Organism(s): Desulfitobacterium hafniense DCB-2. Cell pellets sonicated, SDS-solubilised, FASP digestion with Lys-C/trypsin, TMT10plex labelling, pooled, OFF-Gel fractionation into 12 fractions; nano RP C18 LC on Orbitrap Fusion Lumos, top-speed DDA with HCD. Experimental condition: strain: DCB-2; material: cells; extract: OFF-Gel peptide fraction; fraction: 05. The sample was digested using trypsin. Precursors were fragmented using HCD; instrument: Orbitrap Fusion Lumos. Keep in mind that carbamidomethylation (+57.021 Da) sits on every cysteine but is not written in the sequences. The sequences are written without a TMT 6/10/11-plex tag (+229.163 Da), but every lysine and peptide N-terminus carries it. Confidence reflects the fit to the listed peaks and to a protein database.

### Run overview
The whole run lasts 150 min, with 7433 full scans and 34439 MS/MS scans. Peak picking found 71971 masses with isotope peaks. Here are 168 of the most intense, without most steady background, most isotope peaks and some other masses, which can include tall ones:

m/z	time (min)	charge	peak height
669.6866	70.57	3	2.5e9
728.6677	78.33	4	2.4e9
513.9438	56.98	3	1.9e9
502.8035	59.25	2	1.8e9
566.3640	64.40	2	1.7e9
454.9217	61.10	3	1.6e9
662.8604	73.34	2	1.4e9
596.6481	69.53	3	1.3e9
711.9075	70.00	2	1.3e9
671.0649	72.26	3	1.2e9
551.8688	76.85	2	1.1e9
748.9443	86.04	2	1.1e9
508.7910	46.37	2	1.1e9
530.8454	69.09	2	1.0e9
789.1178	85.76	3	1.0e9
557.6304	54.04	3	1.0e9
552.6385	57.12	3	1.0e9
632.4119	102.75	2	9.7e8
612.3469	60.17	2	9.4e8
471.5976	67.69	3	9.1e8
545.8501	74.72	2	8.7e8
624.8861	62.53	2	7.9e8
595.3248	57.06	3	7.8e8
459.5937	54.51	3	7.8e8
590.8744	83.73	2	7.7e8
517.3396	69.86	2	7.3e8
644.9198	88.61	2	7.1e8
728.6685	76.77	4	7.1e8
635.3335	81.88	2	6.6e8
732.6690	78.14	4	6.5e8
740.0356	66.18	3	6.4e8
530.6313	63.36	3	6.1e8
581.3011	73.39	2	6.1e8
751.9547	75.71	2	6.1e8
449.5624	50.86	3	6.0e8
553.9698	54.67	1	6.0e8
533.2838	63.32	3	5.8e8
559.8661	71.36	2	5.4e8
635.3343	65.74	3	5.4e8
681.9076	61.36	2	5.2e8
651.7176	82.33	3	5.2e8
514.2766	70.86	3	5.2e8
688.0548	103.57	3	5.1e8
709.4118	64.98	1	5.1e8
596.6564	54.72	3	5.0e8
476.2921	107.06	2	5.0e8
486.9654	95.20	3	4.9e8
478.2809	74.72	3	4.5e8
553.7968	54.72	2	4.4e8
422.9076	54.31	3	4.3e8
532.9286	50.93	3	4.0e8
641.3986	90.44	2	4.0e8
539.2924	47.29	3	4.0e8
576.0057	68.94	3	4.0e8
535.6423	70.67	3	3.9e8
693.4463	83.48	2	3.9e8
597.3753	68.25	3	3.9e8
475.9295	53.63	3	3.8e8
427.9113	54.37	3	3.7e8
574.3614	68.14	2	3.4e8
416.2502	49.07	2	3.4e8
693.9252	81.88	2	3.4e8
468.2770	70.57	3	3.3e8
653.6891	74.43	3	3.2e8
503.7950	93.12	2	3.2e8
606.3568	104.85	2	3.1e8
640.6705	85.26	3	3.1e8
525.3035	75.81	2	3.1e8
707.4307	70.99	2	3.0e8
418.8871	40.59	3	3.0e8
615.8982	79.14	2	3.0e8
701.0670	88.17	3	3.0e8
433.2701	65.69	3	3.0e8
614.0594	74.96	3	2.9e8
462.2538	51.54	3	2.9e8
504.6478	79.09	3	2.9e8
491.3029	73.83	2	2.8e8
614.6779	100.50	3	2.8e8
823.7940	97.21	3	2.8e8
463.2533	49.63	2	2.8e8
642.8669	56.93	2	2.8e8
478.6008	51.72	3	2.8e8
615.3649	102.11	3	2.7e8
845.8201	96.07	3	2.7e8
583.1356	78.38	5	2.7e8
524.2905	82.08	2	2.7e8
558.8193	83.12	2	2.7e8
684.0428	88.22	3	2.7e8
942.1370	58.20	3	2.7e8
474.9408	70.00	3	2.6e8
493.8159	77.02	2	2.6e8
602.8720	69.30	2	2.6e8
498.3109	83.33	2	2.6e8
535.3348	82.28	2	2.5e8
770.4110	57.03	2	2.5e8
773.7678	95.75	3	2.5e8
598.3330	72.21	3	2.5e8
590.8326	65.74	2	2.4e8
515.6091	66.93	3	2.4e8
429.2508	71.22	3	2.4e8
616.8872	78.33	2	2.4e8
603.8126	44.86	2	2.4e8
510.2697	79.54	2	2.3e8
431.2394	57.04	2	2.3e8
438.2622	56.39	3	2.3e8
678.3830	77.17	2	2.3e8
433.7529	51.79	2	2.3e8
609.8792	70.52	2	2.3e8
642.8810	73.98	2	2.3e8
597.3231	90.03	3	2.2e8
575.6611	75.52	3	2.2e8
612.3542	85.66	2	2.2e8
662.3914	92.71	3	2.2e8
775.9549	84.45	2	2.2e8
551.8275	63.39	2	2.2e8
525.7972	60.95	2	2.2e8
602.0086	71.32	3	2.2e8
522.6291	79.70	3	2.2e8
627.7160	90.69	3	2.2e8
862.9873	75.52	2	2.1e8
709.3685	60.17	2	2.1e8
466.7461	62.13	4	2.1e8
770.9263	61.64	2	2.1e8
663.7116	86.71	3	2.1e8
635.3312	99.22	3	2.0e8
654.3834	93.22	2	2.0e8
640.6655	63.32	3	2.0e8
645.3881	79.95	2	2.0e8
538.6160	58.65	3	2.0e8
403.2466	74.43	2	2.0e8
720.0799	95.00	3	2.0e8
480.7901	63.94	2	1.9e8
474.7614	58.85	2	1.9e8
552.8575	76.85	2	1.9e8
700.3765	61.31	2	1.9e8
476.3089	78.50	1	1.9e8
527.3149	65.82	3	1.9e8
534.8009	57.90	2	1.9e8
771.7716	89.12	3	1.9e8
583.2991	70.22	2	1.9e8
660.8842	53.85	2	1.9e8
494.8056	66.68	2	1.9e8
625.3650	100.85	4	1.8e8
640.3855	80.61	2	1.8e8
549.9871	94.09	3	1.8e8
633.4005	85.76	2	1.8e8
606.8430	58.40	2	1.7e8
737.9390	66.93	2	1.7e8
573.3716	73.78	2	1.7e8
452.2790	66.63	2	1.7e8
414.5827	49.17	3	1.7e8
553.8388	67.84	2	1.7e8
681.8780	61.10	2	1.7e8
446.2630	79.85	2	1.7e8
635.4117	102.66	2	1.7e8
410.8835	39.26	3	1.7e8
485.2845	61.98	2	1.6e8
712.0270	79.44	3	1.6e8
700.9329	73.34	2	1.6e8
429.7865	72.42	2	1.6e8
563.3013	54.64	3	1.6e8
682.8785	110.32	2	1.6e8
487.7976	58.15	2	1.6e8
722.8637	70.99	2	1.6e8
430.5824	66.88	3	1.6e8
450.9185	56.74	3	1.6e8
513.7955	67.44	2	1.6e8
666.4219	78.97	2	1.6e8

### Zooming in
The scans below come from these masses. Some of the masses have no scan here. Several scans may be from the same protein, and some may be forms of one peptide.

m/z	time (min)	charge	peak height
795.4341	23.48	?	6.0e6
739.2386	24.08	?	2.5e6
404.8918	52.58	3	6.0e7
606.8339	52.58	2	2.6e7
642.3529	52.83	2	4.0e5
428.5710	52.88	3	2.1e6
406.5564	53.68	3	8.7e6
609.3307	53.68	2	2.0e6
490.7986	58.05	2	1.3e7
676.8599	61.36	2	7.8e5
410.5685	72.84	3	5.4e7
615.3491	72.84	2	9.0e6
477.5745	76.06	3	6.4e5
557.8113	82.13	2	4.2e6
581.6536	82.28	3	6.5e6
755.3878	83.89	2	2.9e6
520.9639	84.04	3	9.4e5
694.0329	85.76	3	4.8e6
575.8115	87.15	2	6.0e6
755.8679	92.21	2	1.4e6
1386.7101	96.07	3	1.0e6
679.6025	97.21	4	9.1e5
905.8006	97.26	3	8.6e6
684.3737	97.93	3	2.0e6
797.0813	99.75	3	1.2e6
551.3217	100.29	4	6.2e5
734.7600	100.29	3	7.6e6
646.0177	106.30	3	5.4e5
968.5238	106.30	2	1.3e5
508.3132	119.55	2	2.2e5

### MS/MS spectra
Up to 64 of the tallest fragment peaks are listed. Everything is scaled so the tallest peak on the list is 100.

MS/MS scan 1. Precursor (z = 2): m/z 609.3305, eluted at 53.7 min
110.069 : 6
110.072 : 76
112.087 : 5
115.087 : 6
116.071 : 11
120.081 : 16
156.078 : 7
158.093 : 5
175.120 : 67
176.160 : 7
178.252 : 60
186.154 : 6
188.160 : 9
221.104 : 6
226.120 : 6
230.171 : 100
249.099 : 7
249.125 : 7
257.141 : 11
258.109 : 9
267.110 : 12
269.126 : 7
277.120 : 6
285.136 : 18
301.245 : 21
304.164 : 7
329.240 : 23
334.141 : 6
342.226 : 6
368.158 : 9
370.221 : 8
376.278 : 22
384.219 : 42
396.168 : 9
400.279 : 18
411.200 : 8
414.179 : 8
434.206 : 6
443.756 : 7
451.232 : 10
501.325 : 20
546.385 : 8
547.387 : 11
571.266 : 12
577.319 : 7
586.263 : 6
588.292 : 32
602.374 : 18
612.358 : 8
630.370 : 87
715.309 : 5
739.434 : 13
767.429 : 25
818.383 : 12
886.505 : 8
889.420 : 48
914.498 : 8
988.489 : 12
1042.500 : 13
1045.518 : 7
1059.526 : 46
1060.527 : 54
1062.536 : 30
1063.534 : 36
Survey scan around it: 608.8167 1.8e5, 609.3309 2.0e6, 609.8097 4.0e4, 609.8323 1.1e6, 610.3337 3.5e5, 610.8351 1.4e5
Potential peptides:
  VATEHFER (0.99)
Protein: tRNA-dihydrouridine synthase (Dhaf_0161, B8FZE6)
Annotation:
  110.072 imm H
  112.087 imm R-NH3
  120.081 imm F
  158.093 y1-NH3
  175.120 y1
  230.171 whole tag
  249.099 internal EH-H2O
  249.125 internal FE-CO
  257.141 internal HF-CO
  267.110 internal EH
  277.120 internal FE
  285.136 internal HF
  301.245 a1
  304.164 y2
  329.240 b1
  368.158 internal TEH
  384.219 b5^2
  396.168 internal EHF-H2O
  400.279 b2
  414.179 internal EHF
  434.206 y3-NH3
  451.232 y3
  501.325 b3
  571.266 y4-NH3
  588.292 y4
  602.374 a4
  612.358 b4-H2O
  630.370 b4
  739.434 a5
  767.429 b5
  818.383 y6
  886.505 a6
  889.420 y7
  914.498 b6

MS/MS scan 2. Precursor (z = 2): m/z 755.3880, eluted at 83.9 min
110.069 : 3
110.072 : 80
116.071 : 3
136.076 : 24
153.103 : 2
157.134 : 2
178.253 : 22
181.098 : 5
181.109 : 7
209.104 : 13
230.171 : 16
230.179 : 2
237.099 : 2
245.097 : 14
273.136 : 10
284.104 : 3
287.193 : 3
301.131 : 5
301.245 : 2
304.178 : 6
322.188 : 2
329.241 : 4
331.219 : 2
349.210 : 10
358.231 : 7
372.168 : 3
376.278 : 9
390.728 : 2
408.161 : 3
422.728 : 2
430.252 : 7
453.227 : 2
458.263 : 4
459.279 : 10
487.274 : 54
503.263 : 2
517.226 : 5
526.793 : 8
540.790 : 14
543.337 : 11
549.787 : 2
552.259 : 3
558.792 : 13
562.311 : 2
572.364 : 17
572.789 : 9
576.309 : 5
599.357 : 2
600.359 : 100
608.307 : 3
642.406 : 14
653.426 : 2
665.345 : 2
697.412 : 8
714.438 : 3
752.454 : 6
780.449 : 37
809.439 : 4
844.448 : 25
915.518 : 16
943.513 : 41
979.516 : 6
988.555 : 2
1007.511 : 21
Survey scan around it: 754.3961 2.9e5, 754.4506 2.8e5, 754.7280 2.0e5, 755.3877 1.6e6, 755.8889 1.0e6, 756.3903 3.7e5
Potential peptides:
  GAEIPM[Oxidation]YHAIY (0.99)
Protein: Nitrogen regulatory protein P-II (Dhaf_1144, B8G0Y8)
Annotation:
  110.072 imm H
  136.076 imm Y
  181.109 internal HA-CO
  209.104 internal HA
  230.171 whole tag
  245.097 internal PM[Oxidation]
  273.136 internal YH-CO
  287.193 b1
  301.131 internal YH
  322.188 internal HAI
  358.231 b2
  372.168 internal YHA
  408.161 internal PM[Oxidation]Y
  459.279 a3
  487.274 b3
  503.263 y4
  572.364 a4
  572.789 b8^2
  600.359 b4
  608.307 b9^2
  697.412 b5
  780.449 b6-CH4SO
  844.448 b6
  943.513 b7-CH4SO
  979.516 a7
  1007.511 b7

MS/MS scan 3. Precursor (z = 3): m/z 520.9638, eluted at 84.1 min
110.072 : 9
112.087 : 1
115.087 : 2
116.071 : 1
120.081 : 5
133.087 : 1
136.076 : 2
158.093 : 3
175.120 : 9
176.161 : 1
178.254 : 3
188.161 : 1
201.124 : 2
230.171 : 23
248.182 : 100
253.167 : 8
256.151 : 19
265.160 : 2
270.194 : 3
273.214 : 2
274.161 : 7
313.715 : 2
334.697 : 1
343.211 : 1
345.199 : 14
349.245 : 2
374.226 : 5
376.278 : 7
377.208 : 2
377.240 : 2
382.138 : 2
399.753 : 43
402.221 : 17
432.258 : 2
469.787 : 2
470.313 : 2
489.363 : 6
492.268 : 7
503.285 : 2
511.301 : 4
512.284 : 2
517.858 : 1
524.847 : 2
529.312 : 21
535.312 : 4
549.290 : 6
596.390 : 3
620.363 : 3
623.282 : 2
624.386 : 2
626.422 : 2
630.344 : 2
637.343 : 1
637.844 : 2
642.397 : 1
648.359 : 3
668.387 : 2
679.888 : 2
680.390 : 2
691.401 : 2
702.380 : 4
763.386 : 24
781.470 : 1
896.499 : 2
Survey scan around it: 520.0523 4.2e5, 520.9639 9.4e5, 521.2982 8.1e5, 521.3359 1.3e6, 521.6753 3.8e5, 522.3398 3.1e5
Potential peptides:
  FDGVDLRPSGLR (0.99)
Protein: Histidinol dehydrogenase (hisD, B8FP19)
Annotation:
  112.087 imm R-NH3
  120.081 imm F
  158.093 y1-NH3
  175.120 y1
  230.171 whole tag
  256.151 y5-H2O^2
  265.160 y5^2
  270.194 y2-H2O
  334.697 y6-NH3^2
  343.211 y6^2
  349.245 a1
  377.240 b1
  399.753 y7^2
  432.258 y4
  492.268 b2
  511.301 y5-H2O
  512.284 y5-NH3
  529.312 y5
  535.312 y10^2
  549.290 b3
  620.363 a4
  630.344 b4-H2O
  637.343 b10^2
  648.359 b4
  668.387 y6-NH3
  763.386 b5
  781.470 y7-NH3
  896.499 y8-NH3

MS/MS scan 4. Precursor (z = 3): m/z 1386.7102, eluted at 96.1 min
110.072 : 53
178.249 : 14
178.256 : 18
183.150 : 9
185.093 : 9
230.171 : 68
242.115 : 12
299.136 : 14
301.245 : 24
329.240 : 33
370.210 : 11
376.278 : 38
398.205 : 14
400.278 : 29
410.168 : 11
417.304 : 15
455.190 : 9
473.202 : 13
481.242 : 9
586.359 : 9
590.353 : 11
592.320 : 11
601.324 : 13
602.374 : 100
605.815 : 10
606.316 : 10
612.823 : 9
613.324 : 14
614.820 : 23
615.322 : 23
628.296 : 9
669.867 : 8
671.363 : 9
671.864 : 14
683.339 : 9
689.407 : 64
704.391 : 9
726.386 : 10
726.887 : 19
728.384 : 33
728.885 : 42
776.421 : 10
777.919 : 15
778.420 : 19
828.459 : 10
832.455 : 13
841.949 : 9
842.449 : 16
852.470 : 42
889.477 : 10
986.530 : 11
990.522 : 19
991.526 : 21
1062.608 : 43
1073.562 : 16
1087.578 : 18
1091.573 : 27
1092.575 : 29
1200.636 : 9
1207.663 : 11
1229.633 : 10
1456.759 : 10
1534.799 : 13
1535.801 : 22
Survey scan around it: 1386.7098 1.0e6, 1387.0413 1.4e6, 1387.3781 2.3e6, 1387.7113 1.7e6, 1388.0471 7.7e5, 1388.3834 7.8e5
Potential peptides: none found

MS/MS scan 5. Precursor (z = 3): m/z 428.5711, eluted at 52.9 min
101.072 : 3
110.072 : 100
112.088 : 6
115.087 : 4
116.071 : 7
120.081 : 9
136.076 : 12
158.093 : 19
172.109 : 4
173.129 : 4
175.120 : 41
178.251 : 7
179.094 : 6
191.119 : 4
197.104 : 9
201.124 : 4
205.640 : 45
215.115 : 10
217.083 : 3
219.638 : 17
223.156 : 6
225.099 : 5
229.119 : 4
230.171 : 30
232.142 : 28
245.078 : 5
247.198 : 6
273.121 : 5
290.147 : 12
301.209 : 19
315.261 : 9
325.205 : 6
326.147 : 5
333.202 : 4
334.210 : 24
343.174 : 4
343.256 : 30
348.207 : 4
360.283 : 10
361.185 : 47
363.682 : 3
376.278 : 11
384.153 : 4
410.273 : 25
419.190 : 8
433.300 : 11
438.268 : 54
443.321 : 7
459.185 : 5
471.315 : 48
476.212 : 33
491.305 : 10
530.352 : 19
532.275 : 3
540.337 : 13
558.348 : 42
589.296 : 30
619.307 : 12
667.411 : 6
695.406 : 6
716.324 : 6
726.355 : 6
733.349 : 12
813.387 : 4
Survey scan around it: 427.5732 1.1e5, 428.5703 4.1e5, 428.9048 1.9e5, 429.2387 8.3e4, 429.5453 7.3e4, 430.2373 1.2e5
Potential peptides:
  LQSHIDQ[Deamidated]GR (0.99)
Protein: YicC family protein (Dhaf_3896, B8FSC4)
Annotation:
  101.072 imm Q
  110.072 imm H
  112.088 imm R-NH3
  158.093 y1-NH3
  175.120 y1
  197.104 internal SH-CO
  201.124 internal ID-CO
  215.115 y2-NH3
  217.083 internal DQ[Deamidated]-CO
  225.099 internal SH
  229.119 internal ID
  230.171 whole tag
  232.142 y2
  245.078 internal DQ[Deamidated]
  315.261 a1
  343.174 y3-H2O
  343.256 b1
  348.207 b4^2
  361.185 y3
  363.682 y6^2
  443.321 a2
  459.185 y4-NH3
  471.315 b2
  476.212 y4
  530.352 a3
  540.337 b3-H2O
  558.348 b3
  589.296 y5
  667.411 a4
  695.406 b4
  726.355 y6
  813.387 y7

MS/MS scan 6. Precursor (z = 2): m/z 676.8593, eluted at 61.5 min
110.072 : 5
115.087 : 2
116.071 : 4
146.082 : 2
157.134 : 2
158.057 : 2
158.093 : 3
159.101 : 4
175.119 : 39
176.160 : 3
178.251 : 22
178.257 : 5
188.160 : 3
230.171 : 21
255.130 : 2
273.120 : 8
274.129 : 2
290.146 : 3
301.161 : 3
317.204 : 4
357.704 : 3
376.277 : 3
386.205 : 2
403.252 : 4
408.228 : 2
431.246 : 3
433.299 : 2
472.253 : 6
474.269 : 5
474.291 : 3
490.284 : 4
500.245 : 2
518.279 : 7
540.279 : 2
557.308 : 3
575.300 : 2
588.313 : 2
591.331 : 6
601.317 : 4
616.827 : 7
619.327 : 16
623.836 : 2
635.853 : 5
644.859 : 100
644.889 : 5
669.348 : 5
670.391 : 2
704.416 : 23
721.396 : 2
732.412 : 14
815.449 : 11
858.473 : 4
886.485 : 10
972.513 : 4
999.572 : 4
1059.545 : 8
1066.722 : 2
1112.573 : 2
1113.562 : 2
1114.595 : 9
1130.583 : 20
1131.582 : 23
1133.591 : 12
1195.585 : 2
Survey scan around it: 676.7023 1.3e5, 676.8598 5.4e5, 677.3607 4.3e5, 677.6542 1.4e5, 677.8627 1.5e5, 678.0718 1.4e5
Potential peptides:
  SNSTIM[Oxidation]AIDR (0.99)
Protein: Replication-associated recombination protein A (Dhaf_3583, B8FQR3)
Annotation:
  158.093 y1-NH3
  175.119 y1
  230.171 whole tag
  273.120 y2-NH3
  290.146 y2
  317.204 b1
  386.205 y3-NH3
  403.252 a2
  431.246 b2
  474.269 y4
  490.284 a3
  518.279 b3
  557.308 y5-CH4SO
  591.331 a4
  601.317 b4-H2O
  619.327 b4
  644.859 precursor-CH4SO^2
  670.391 y6-CH4SO
  704.416 a5
  732.412 b5
  815.449 b6-CH4SO
  858.473 y8-CH4SO
  886.485 b7-CH4SO
  972.513 y9-CH4SO
  999.572 b8-CH4SO
  1114.595 b9-CH4SO

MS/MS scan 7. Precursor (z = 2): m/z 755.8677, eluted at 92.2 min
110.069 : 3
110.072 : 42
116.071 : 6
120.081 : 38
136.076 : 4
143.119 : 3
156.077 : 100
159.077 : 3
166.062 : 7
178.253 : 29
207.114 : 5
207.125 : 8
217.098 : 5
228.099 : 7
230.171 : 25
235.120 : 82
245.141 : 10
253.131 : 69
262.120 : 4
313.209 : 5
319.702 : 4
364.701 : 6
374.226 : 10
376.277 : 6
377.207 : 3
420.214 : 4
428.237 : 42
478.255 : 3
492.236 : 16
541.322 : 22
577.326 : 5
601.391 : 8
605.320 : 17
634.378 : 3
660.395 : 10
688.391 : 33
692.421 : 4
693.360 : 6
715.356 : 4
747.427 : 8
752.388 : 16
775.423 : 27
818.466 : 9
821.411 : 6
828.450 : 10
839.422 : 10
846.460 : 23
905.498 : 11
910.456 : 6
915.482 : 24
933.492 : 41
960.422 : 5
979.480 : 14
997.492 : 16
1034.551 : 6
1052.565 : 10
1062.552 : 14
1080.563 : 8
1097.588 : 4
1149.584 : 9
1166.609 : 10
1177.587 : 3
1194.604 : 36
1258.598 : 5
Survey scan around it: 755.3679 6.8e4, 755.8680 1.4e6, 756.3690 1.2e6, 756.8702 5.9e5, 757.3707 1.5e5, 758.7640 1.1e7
Potential peptides:
  M[Oxidation]DLFSASFNPH (0.99)
Protein: Replication-associated recombination protein A (Dhaf_3583, B8FQR3)
Annotation:
  110.072 imm H
  120.081 imm F
  156.077 y1
  230.171 whole tag
  235.120 y2-H2O
  253.131 y2
  377.207 b1
  428.237 b2-CH4SO
  492.236 b2
  541.322 b3-CH4SO
  577.326 a3
  605.320 b3
  688.391 b4-CH4SO
  752.388 b4
  775.423 b5-CH4SO
  821.411 b5-H2O
  839.422 b5
  846.460 b6-CH4SO
  910.456 b6
  933.492 b7-CH4SO
  979.480 b7-H2O
  997.492 b7
  1080.563 b8-CH4SO
  1194.604 b9-CH4SO
  1258.598 b9

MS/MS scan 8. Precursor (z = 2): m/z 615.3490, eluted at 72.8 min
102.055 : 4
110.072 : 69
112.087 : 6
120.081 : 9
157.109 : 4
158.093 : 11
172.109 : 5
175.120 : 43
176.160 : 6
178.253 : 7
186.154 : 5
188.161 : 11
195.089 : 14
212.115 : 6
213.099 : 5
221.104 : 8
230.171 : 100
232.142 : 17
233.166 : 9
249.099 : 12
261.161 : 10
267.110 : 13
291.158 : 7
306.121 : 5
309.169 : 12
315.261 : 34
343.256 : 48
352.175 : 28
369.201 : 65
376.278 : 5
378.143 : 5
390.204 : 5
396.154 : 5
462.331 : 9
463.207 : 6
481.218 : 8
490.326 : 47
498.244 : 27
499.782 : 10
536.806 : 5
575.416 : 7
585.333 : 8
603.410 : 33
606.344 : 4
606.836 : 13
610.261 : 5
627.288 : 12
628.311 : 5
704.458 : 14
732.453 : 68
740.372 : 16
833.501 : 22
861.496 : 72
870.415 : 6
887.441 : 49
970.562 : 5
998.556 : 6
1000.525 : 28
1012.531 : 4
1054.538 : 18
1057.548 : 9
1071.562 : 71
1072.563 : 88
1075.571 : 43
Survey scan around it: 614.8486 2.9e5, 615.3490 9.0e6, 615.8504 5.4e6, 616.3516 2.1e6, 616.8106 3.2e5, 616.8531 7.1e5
Potential peptides:
  LFLEEHGR (0.99)
Protein: Negative regulator of genetic competence (Dhaf_4102, B8FTL9)
Annotation:
  102.055 imm E
  110.072 imm H
  112.087 imm R-NH3
  120.081 imm F
  157.109 y1-H2O
  158.093 y1-NH3
  175.120 y1
  195.089 internal HG
  230.171 whole tag
  232.142 y2
  233.166 internal FL-CO
  249.099 internal EH-H2O
  261.161 internal FL
  267.110 internal EH
  315.261 a1
  343.256 b1
  352.175 y3-NH3
  369.201 y3
  378.143 internal EEH-H2O
  390.204 internal FLE
  396.154 internal EEH
  462.331 a2
  481.218 y4-NH3
  490.326 b2
  498.244 y4
  499.782 b6^2
  575.416 a3
  603.410 b3
  606.344 precursor-H2O^2
  606.836 precursor-NH3^2
  610.261 y5-NH3
  627.288 y5
  704.458 a4
  732.453 b4
  740.372 y6
  833.501 a5
  861.496 b5
  870.415 y7-NH3
  887.441 y7
  970.562 a6
  998.556 b6

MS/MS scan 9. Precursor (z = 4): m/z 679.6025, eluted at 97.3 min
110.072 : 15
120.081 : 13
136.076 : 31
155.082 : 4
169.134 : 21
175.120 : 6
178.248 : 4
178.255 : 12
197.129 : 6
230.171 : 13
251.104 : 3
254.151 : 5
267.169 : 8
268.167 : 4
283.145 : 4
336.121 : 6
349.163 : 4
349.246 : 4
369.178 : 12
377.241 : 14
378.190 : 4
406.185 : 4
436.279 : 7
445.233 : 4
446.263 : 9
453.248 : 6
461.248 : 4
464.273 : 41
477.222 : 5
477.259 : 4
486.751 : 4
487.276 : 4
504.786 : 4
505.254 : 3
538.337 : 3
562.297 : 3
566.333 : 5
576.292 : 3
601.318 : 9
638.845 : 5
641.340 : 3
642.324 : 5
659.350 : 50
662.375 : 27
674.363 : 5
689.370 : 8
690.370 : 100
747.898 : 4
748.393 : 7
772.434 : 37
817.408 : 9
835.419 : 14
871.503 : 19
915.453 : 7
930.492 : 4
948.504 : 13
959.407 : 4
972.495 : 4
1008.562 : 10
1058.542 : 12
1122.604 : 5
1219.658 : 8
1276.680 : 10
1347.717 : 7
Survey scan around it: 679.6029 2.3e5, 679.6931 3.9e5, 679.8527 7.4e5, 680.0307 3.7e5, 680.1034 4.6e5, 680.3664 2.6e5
Potential peptides:
  FSPEPVGDYFAGPNHVLPTGGTAR (0.99)
Protein: Histidinol dehydrogenase (hisD, B8FP19)
Annotation:
  110.072 imm H
  120.081 imm F
  136.076 imm Y
  155.082 internal GP
  169.134 internal PV-CO
  175.120 y1
  197.129 internal PV
  230.171 whole tag
  254.151 internal PVG
  336.121 internal GDY
  349.163 internal PNH
  349.246 a1
  369.178 internal PVGD
  377.241 b1
  406.185 internal GPNH
  436.279 a2
  446.263 b2-H2O
  461.248 y5
  464.273 b2
  504.786 y10^2
  562.297 y6
  638.845 y13^2
  641.340 y7-H2O
  642.324 y7-NH3
  659.350 y7
  662.375 a4
  674.363 y14^2
  690.370 b4
  747.898 y15^2
  772.434 y8
  871.503 y9
  915.453 y18^2
  1008.562 y10
  1058.542 b8
  1122.604 y11
  1219.658 y12
  1276.680 y13
  1347.717 y14

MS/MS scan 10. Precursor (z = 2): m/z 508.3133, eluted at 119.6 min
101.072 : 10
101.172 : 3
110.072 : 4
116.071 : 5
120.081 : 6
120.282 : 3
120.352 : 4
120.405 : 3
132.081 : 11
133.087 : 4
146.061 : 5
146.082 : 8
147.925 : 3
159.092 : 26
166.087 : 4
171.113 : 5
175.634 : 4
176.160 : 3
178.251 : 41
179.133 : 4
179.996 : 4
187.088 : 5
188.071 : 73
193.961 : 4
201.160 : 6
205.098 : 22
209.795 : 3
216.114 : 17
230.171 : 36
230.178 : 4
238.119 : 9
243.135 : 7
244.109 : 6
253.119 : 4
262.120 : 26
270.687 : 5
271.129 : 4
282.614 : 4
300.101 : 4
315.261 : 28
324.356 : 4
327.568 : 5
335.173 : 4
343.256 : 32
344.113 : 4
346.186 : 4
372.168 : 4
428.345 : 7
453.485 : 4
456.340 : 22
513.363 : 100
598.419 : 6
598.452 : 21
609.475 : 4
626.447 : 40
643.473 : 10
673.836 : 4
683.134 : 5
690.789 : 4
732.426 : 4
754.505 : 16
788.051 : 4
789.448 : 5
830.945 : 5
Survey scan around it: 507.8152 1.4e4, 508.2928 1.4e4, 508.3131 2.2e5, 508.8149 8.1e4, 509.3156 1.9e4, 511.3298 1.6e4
Potential peptides:
  IIGLQGW (0.99)
Protein: Uncharacterized protein (Dhaf_2778, B8FX83)
Annotation:
  101.072 imm Q
  159.092 imm W
  171.113 internal IG
  187.088 y1-H2O
  205.098 y1
  230.171 whole tag
  244.109 y2-H2O
  262.120 y2
  315.261 a1
  343.256 b1
  372.168 y3-H2O
  428.345 a2
  456.340 b2
  513.363 b3
  598.452 a4
  626.447 b4
  754.505 b5

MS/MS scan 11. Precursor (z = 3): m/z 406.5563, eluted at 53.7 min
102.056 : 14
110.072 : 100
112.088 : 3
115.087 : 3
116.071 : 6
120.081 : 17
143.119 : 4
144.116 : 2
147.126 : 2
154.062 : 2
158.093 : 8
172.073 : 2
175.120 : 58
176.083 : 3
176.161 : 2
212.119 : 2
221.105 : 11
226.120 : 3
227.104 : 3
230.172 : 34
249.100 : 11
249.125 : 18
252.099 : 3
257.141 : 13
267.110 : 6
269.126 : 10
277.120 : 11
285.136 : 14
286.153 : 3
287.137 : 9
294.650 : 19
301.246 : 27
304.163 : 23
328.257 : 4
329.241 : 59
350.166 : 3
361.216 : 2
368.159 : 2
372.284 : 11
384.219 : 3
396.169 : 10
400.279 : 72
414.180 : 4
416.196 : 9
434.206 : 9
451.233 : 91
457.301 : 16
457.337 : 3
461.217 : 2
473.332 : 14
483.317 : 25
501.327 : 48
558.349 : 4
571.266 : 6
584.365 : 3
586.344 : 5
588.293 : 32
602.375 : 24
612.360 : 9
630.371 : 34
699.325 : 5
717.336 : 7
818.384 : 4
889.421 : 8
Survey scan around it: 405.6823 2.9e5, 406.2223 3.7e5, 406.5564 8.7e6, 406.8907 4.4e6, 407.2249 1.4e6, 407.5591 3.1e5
The same neutral mass as scan 1, in a different charge state and at about the same time. Shared peaks include scan 1's b4, b5^2, y1, y2, y3, y4, y6 and y7.
Potential peptides:
  VATEHFER (0.99)
Protein: tRNA-dihydrouridine synthase (Dhaf_0161, B8FZE6)
Annotation:
  102.056 imm E
  110.072 imm H
  112.088 imm R-NH3
  120.081 imm F
  158.093 y1-NH3
  175.120 y1
  226.120 y3^2
  230.172 whole tag
  249.100 internal EH-H2O
  249.125 internal FE-CO
  257.141 internal HF-CO
  267.110 internal EH
  277.120 internal FE
  285.136 internal HF
  286.153 y2-H2O
  287.137 y2-NH3
  294.650 y4^2
  301.246 a1
  304.163 y2
  329.241 b1
  350.166 y5-H2O^2
  368.159 internal TEH
  372.284 a2
  384.219 b5^2
  396.169 internal EHF-H2O
  400.279 b2
  414.180 internal EHF
  434.206 y3-NH3
  451.233 y3
  473.332 a3
  483.317 b3-H2O
  501.327 b3
  571.266 y4-NH3
  588.293 y4
  602.375 a4
  612.360 b4-H2O
  630.371 b4
  699.325 y5-H2O
  717.336 y5
  818.384 y6
  889.421 y7

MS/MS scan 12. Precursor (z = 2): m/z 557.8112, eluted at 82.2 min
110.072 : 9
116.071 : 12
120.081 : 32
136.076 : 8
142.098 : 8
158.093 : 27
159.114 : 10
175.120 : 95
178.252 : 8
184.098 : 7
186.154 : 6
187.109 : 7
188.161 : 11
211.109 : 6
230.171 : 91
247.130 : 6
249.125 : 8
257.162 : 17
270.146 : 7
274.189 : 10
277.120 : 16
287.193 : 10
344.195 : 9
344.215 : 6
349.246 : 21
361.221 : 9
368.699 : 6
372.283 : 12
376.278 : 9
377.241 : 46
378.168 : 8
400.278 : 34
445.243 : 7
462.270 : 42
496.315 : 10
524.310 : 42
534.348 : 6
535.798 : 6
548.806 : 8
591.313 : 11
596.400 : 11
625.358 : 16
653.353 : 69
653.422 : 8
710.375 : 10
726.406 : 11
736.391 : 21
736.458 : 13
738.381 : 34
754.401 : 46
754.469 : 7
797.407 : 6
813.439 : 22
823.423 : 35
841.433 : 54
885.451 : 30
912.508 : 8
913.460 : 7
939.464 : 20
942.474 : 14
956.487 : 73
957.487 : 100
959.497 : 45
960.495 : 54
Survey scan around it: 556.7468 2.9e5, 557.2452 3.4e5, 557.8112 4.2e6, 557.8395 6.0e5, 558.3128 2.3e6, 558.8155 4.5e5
Potential peptides:
  FFETSVR (0.99)
Protein: YicC family protein (Dhaf_3896, B8FSC4)
Annotation:
  120.081 imm F
  158.093 y1-NH3
  159.114 internal SV-CO
  175.120 y1
  187.109 internal SV
  230.171 whole tag
  249.125 internal FE-CO
  257.162 y2-NH3
  274.189 y2
  277.120 internal FE
  344.195 y3-NH3
  349.246 a1
  361.221 y3
  377.241 b1
  378.168 internal FET
  445.243 y4-NH3
  462.270 y4
  496.315 a2
  524.310 b2
  548.806 precursor-H2O^2
  591.313 y5
  625.358 a3
  653.353 b3
  726.406 a4
  736.391 b4-H2O
  738.381 y6
  754.401 b4
  813.439 a5
  823.423 b5-H2O
  841.433 b5

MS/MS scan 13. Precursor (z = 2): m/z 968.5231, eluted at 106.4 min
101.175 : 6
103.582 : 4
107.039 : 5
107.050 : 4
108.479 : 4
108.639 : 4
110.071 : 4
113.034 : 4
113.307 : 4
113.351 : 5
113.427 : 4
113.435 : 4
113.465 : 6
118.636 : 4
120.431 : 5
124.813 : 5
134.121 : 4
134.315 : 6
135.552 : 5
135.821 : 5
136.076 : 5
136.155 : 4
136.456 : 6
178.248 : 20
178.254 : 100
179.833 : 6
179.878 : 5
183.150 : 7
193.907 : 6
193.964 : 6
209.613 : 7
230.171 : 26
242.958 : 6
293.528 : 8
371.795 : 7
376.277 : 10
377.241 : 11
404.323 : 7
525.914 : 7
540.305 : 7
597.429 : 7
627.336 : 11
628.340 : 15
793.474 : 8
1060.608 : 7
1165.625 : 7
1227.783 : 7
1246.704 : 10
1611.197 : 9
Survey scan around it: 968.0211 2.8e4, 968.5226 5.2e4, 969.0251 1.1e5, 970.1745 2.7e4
Potential peptides:
  FYSPLNVDTFM[Oxidation]K (0.90)
Protein: Histidinol dehydrogenase (hisD, B8FP19)
Annotation:
  136.076 imm Y
  230.171 whole tag
  376.277 y1
  377.241 b1
  540.305 b2
  627.336 b3
  1165.625 b8

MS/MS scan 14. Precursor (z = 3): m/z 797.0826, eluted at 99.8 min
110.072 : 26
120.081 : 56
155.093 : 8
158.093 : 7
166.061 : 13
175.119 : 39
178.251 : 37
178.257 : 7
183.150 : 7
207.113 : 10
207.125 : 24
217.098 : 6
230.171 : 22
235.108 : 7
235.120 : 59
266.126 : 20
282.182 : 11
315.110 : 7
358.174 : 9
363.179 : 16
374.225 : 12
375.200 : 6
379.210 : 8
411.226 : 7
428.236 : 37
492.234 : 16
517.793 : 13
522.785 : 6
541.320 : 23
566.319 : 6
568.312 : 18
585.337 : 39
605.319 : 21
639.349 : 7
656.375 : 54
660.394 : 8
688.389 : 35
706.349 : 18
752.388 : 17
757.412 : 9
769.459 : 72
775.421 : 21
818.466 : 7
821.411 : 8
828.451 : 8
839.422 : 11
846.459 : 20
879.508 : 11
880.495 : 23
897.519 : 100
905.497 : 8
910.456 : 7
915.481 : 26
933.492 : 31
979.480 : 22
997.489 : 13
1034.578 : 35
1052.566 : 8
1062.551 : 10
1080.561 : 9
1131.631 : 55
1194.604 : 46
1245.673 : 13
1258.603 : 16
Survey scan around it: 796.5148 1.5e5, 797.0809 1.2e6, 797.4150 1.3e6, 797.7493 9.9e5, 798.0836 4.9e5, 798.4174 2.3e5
Against scan 7, the neutral mass is about 878.51 Da heavier. The peaks in common include scan 7's b2, b3, b4, b5, b6, b7 and b9. Moved by the same mass: scan 7's y1 to 1034.578 (y9 here), y2 to 1131.631 (y10 here).
Potential peptides:
  M[Oxidation]DLFSASFNPHQIAPLAER (0.99)
Protein: Replication-associated recombination protein A (Dhaf_3583, B8FQR3)
Annotation:
  110.072 imm H
  120.081 imm F
  158.093 y1-NH3
  175.119 y1
  207.113 internal FS-CO
  207.125 internal PH-CO
  217.098 internal FS-H2O
  230.171 whole tag
  235.108 internal FS
  235.120 internal PH
  266.126 internal HQ
  282.182 internal IAP
  358.174 y3-NH3
  363.179 internal PHQ
  375.200 y3
  379.210 internal HQI
  411.226 internal PLAE
  428.236 b2-CH4SO
  492.234 b2
  517.793 y9^2
  541.320 b3-CH4SO
  566.319 y10^2
  568.312 y5-NH3
  585.337 y5
  605.319 b3
  639.349 y6-NH3
  656.375 y6
  688.389 b4-CH4SO
  752.388 b4
  769.459 y7
  775.421 b5-CH4SO
  821.411 b5-H2O
  839.422 b5
  846.459 b6-CH4SO
  879.508 y8-H2O
  880.495 y8-NH3
  897.519 y8
  910.456 b6
  933.492 b7-CH4SO
  979.480 b7-H2O
  997.489 b7
  1034.578 y9
  1080.561 b8-CH4SO
  1131.631 y10
  1194.604 b9-CH4SO
  1245.673 y11
  1258.603 b9

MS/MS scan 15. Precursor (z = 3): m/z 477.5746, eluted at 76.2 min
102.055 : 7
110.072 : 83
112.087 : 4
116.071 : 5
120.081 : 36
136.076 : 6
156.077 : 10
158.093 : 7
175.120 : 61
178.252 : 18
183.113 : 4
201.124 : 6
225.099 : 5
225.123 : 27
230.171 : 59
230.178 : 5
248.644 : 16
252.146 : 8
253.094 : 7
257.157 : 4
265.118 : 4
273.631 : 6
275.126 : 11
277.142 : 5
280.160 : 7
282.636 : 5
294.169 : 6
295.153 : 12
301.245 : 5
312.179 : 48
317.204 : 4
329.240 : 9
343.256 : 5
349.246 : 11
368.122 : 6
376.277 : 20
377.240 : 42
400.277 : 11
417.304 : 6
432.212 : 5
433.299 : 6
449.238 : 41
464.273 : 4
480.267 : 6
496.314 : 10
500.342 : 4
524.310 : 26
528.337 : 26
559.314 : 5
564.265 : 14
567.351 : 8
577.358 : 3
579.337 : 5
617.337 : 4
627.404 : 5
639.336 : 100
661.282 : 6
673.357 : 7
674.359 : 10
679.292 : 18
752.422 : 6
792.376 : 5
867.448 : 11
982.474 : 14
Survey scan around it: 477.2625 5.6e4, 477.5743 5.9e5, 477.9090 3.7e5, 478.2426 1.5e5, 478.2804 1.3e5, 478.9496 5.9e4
Potential peptides:
  FFDLDDHHR (0.99)
Protein: Arsenite methyltransferase (Dhaf_3113, B8G075)
Annotation:
  110.072 imm H
  112.087 imm R-NH3
  120.081 imm F
  158.093 y1-NH3
  175.120 y1
  225.099 internal DH-CO
  225.123 y3^2
  230.171 whole tag
  253.094 internal DH
  273.631 y4-H2O^2
  275.126 internal HH
  282.636 y4^2
  294.169 y2-H2O
  295.153 y2-NH3
  312.179 y2
  349.246 a1
  368.122 internal DDH
  377.240 b1
  432.212 y3-NH3
  449.238 y3
  496.314 a2
  524.310 b2
  564.265 y4
  639.336 b3
  661.282 y5-H2O
  679.292 y5
  752.422 b4
  792.376 y6
  867.448 b5
  982.474 b6

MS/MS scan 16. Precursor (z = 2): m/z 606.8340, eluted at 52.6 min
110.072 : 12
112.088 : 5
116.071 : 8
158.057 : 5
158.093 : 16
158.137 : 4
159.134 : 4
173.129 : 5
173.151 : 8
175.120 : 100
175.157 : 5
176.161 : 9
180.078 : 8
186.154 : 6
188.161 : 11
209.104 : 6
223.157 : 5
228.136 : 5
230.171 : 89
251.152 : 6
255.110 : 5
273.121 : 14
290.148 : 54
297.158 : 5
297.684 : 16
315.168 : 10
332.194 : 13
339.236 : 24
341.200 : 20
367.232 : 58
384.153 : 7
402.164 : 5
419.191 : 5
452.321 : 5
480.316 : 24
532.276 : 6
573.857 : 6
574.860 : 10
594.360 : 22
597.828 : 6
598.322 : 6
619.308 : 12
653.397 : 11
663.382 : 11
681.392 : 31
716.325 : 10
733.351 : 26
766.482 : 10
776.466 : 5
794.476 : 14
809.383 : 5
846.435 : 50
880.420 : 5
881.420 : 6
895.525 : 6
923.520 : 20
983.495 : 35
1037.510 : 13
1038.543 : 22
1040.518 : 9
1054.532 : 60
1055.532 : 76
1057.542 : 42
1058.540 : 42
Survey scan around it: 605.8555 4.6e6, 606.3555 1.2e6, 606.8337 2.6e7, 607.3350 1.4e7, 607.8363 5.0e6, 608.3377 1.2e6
Potential peptides:
  HLNSLEDR (0.99)
Protein: YicC family protein (Dhaf_3896, B8FSC4)
Annotation:
  110.072 imm H
  112.088 imm R-NH3
  158.093 y1-NH3
  175.120 y1
  228.136 internal LN
  230.171 whole tag
  273.121 y2-NH3
  290.148 y2
  297.158 internal LNS-H2O
  315.168 internal LNS
  332.194 b4-H2O^2
  339.236 a1
  341.200 b4^2
  367.232 b1
  402.164 y3-NH3
  419.191 y3
  452.321 a2
  480.316 b2
  532.276 y4
  594.360 b3
  597.828 precursor-H2O^2
  598.322 precursor-NH3^2
  619.308 y5
  653.397 a4
  663.382 b4-H2O
  681.392 b4
  716.325 y6-NH3
  733.351 y6
  766.482 a5
  776.466 b5-H2O
  794.476 b5
  846.435 y7
  895.525 a6
  923.520 b6
  1038.543 b7

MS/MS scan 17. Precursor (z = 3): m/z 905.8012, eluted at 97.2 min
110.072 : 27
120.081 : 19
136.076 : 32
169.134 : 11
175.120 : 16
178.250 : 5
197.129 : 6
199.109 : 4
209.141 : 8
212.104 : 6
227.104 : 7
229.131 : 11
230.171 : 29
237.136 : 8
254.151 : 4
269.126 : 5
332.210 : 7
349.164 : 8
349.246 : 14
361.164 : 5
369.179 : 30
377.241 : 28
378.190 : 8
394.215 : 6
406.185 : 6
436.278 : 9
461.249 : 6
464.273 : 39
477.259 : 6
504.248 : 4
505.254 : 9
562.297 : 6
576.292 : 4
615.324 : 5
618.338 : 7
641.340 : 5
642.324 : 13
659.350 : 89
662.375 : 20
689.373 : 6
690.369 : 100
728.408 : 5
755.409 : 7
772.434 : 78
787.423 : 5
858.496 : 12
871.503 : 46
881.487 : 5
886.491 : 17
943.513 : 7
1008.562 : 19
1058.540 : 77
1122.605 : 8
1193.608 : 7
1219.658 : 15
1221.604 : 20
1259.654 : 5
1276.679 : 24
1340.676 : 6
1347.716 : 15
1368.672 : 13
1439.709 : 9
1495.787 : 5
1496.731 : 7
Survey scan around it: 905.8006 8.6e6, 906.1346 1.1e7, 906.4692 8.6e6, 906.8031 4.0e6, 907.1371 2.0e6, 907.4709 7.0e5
Same neutral mass as scan 9, in a different charge state and at about the same time. Recurring here: that scan's y7, y8, y9, y10, y11, y12, y13 and y14.
Potential peptides:
  FSPEPVGDYFAGPNHVLPTGGTAR (0.99)
Protein: Histidinol dehydrogenase (hisD, B8FP19)
Annotation:
  110.072 imm H
  120.081 imm F
  136.076 imm Y
  169.134 internal PV-CO
  175.120 y1
  197.129 internal PV
  199.109 internal PT
  209.141 internal HV-CO
  212.104 internal PN
  227.104 internal PE
  229.131 y2-NH3
  230.171 whole tag
  237.136 internal HV
  254.151 internal PVG
  269.126 internal GPN
  349.164 internal PNH
  349.246 a1
  369.179 internal PVGD
  377.241 b1
  406.185 internal GPNH
  436.278 a2
  461.249 y5
  464.273 b2
  562.297 y6
  641.340 y7-H2O
  642.324 y7-NH3
  659.350 y7
  662.375 a4
  690.369 b4
  755.409 y8-NH3
  772.434 y8
  787.423 b5
  858.496 a6
  871.503 y9
  886.491 b6
  943.513 b7
  1008.562 y10
  1058.540 b8
  1122.605 y11
  1193.608 a9
  1219.658 y12
  1221.604 b9
  1259.654 y13-NH3
  1276.679 y13
  1340.676 a10
  1347.716 y14
  1368.672 b10
  1439.709 b11
  1496.731 b12

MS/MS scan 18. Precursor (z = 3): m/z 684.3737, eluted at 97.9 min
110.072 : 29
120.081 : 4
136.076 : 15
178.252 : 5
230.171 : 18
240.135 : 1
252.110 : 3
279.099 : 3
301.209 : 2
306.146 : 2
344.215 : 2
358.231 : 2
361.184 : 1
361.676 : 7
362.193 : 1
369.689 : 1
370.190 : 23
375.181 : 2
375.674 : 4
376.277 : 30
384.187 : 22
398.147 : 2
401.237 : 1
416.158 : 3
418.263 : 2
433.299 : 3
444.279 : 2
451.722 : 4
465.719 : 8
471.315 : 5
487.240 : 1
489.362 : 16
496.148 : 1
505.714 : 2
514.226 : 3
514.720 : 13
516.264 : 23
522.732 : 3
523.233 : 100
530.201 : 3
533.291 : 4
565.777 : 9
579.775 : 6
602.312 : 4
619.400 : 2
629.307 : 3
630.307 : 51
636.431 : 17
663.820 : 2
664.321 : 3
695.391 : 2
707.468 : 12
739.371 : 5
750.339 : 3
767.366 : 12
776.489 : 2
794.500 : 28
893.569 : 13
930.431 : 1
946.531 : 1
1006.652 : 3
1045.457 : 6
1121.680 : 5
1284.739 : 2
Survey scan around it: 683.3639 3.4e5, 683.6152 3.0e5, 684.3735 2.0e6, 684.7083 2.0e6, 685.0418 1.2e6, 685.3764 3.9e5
Potential peptides:
  NGDNHYDIVSAFIK (0.99)
Protein: Replication-associated recombination protein A (Dhaf_3583, B8FQR3)
Annotation:
  110.072 imm H
  120.081 imm F
  136.076 imm Y
  230.171 whole tag
  252.110 internal NH
  279.099 internal YD
  306.146 internal SAF
  344.215 b1
  375.181 b5-H2O^2
  375.674 b5-NH3^2
  376.277 y1
  384.187 b5^2
  401.237 b2
  416.158 internal HYD
  465.719 b6^2
  489.362 y2
  514.226 b7-H2O^2
  514.720 b7-NH3^2
  516.264 b3
  523.233 b7^2
  530.201 internal DNHY
  579.775 b8^2
  602.312 a4
  619.400 y3-NH3
  629.307 b9^2
  630.307 b4
  636.431 y3
  663.820 b10-H2O^2
  664.321 b10-H2O^2+i
  707.468 y4
  739.371 a5
  750.339 b5-NH3
  767.366 b5
  776.489 y5-H2O
  794.500 y5
  893.569 y6
  930.431 b6
  1006.652 y7
  1045.457 b7
  1121.680 y8
  1284.739 y9

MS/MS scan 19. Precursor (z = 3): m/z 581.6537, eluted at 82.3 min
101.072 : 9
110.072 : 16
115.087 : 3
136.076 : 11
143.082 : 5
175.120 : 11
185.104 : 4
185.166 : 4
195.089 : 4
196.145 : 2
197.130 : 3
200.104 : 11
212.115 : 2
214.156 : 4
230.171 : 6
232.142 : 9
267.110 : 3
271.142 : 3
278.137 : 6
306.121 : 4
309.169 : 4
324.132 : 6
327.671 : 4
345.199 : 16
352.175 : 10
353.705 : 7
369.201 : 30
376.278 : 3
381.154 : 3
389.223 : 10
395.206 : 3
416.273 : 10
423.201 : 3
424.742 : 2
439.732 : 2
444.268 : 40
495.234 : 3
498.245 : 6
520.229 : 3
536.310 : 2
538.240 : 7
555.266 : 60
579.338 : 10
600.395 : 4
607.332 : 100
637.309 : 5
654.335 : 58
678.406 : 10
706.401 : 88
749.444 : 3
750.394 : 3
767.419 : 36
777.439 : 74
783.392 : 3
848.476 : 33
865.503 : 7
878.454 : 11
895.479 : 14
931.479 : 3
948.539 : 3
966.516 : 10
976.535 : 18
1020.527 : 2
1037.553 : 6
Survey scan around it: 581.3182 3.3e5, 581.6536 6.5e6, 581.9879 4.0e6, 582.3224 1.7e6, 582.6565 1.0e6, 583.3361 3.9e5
Potential peptides:
  DVYVAAQLVGEHGR (0.99)
Protein: Arsenite methyltransferase (Dhaf_3113, B8G075)
Annotation:
  101.072 imm Q
  110.072 imm H
  115.087 internal AA-CO
  136.076 imm Y
  143.082 internal AA
  175.120 y1
  185.104 y3^2
  195.089 internal HG
  200.104 internal AQ
  230.171 whole tag
  232.142 y2
  267.110 internal EH
  271.142 internal AAQ
  278.137 y5^2
  306.121 internal GEH-H2O
  324.132 internal GEH
  327.671 y6^2
  345.199 b1
  352.175 y3-NH3
  369.201 y3
  381.154 internal GEHG
  416.273 a2
  423.201 internal VGEH
  439.732 y8-NH3^2
  444.268 b2
  498.245 y4
  538.240 y5-NH3
  555.266 y5
  579.338 a3
  607.332 b3
  637.309 y6-NH3
  654.335 y6
  678.406 a4
  706.401 b4
  749.444 a5
  750.394 y7-NH3
  767.419 y7
  777.439 b5
  848.476 b6
  878.454 y8-NH3
  895.479 y8
  948.539 a7
  966.516 y9
  976.535 b7
  1020.527 y10-NH3
  1037.553 y10

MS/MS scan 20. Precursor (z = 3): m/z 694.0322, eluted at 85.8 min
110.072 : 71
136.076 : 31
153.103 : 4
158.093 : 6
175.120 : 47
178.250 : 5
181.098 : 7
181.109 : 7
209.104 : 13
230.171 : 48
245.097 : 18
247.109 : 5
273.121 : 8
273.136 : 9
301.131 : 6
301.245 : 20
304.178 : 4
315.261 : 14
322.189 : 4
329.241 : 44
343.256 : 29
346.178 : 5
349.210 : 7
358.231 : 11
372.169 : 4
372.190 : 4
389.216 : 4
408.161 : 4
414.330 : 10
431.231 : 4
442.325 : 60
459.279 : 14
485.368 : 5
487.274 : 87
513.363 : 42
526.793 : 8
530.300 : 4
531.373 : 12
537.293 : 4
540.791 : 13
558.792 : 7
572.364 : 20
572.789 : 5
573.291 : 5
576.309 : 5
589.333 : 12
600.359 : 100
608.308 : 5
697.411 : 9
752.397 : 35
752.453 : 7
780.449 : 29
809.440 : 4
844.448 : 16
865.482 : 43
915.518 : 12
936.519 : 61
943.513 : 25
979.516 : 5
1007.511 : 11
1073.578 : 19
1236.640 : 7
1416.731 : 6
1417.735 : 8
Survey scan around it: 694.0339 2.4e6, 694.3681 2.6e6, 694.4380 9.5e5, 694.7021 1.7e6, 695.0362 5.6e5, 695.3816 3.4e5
Compared with scan 2, this peptide measures about 570.31 Da heavier. The peaks in common include that scan's b2, b3, b4, b5, b6, b7, b8^2 and b9^2. Shifted by that mass: that scan's y4 to 1073.578 (y9 here).
Potential peptides:
  GAEIPM[Oxidation]YHAIYTVVDR (0.99)
Protein: Nitrogen regulatory protein P-II (Dhaf_1144, B8G0Y8)
Annotation:
  110.072 imm H
  136.076 imm Y
  158.093 y1-NH3
  175.120 y1
  181.109 internal HA-CO
  209.104 internal HA
  230.171 whole tag
  245.097 internal PM[Oxidation]
  273.121 y2-NH3
  273.136 internal YH-CO
  301.131 internal YH
  322.189 internal HAI
  358.231 b2
  372.169 internal YHA
  372.190 y3-NH3
  389.216 y3
  408.161 internal PM[Oxidation]Y
  459.279 a3
  487.274 b3
  537.293 y9^2
  572.364 a4
  572.789 b8^2
  573.291 b8^2+i
  589.333 y5
  600.359 b4
  608.308 b9^2
  697.411 b5
  752.397 y6
  780.449 b6-CH4SO
  844.448 b6
  865.482 y7
  936.519 y8
  943.513 b7-CH4SO
  979.516 a7
  1007.511 b7
  1073.578 y9
  1236.640 y10
  1416.731 y12-CH4SO
  1417.735 y12-CH4SO+i

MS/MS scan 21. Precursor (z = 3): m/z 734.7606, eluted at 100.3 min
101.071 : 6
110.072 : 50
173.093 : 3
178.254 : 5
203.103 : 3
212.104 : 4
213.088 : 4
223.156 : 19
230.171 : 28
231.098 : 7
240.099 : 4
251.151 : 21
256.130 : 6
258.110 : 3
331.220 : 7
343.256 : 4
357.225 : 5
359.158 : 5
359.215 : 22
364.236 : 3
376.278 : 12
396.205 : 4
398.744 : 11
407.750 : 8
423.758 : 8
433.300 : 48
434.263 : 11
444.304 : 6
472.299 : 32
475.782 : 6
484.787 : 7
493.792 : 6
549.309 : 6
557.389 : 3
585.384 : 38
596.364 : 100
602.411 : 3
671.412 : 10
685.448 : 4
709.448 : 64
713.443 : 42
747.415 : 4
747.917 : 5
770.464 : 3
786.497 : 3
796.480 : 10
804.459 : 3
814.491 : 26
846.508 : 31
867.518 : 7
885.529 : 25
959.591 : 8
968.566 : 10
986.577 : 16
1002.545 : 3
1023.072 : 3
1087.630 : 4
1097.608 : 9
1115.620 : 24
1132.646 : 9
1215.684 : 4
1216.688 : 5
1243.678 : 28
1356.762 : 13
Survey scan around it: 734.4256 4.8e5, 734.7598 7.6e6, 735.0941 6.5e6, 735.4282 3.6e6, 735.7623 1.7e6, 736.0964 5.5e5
Potential peptides:
  EIIQTATEQLHLYGK (0.99)
Protein: Replication-associated recombination protein A (Dhaf_3583, B8FQR3)
Annotation:
  101.071 imm Q
  110.072 imm H
  173.093 internal TA
  203.103 internal TE-CO
  213.088 internal TE-H2O
  223.156 internal LH-CO
  230.171 whole tag
  231.098 internal TE
  240.099 internal EQ-H2O
  251.151 internal LH
  258.110 internal EQ
  331.220 a1
  359.158 internal TEQ
  359.215 b1
  364.236 internal LHL
  376.278 y1
  423.758 y5^2
  433.300 y2
  444.304 a2
  472.299 b2
  557.389 a3
  585.384 b3
  596.364 y3
  685.448 a4
  709.448 y4
  713.443 b4
  747.415 b11^2
  747.917 b11^2+i
  786.497 a5
  796.480 b5-H2O
  814.491 b5
  846.508 y5
  867.518 b6-H2O
  885.529 b6
  959.591 y6
  968.566 b7-H2O
  986.577 b7
  1087.630 a8
  1097.608 b8-H2O
  1115.620 b8
  1215.684 a9
  1216.688 y8
  1243.678 b9
  1356.762 b10

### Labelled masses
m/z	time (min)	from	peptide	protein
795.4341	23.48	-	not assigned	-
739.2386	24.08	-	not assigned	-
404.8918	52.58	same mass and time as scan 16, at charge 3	HLNSLEDR	YicC family protein (B8FSC4)
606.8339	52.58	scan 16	HLNSLEDR	YicC family protein (B8FSC4)
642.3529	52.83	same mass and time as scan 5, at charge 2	LQSHIDQ[Deamidated]GR	YicC family protein (B8FSC4)
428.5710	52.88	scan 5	LQSHIDQ[Deamidated]GR	YicC family protein (B8FSC4)
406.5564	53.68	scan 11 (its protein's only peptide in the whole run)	VATEHFER	tRNA-dihydrouridine synthase (B8FZE6) (rests on one peptide)
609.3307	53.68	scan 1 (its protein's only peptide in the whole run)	VATEHFER	tRNA-dihydrouridine synthase (B8FZE6) (rests on one peptide)
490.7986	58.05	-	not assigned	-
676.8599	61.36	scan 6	SNSTIM[Oxidation]AIDR	Replication-associated recombination protein A (B8FQR3)
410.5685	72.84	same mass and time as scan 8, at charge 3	LFLEEHGR	Negative regulator of genetic competence (B8FTL9)
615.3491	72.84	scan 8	LFLEEHGR	Negative regulator of genetic competence (B8FTL9)
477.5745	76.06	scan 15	FFDLDDHHR	Arsenite methyltransferase (B8G075)
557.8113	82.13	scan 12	FFETSVR	YicC family protein (B8FSC4)
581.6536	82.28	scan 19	DVYVAAQLVGEHGR	Arsenite methyltransferase (B8G075)
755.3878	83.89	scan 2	GAEIPM[Oxidation]YHAIY	Nitrogen regulatory protein P-II (B8G0Y8)
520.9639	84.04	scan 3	FDGVDLRPSGLR	hisD
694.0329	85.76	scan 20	GAEIPM[Oxidation]YHAIYTVVDR	Nitrogen regulatory protein P-II (B8G0Y8)
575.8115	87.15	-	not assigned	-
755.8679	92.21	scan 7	M[Oxidation]DLFSASFNPH	Replication-associated recombination protein A (B8FQR3)
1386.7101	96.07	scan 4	not assigned	-
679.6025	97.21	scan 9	FSPEPVGDYFAGPNHVLPTGGTAR	hisD
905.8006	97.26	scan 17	FSPEPVGDYFAGPNHVLPTGGTAR	hisD
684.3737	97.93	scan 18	NGDNHYDIVSAFIK	Replication-associated recombination protein A (B8FQR3)
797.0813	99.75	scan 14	M[Oxidation]DLFSASFNPHQIAPLAER	Replication-associated recombination protein A (B8FQR3)
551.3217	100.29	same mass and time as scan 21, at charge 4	EIIQTATEQLHLYGK	Replication-associated recombination protein A (B8FQR3)
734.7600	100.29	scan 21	EIIQTATEQLHLYGK	Replication-associated recombination protein A (B8FQR3)
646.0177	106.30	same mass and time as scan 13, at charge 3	FYSPLNVDTFM[Oxidation]K	hisD
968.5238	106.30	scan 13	FYSPLNVDTFM[Oxidation]K	hisD
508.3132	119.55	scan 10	IIGLQGW	Uncharacterized protein (B8FX83)

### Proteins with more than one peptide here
- Scans 2 and 20: 2 peptides of Nitrogen regulatory protein P-II (Dhaf_1144, B8G0Y8). These scans cover residues 117-132 of its 221 residues.
- Scans 3, 9, 13 and 17: 3 peptides of Histidinol dehydrogenase (hisD, B8FP19). These scans cover residues 51-62 and 350-385 of its 426 residues.
- Scans 5, 12 and 16: 3 peptides of YicC family protein (Dhaf_3896, B8FSC4). These scans cover residues 27-33, 37-44 and 223-231 of its 289 residues.
- Scans 6, 7, 14, 18 and 21: 5 peptides of Replication-associated recombination protein A (Dhaf_3583, B8FQR3). These scans cover residues 1-19, 93-107, 251-264 and 346-355 of its 437 residues.
- Scans 15 and 19: 2 peptides of Arsenite methyltransferase (Dhaf_3113, B8G075). These scans cover residues 79-92 and 283-291 of its 350 residues.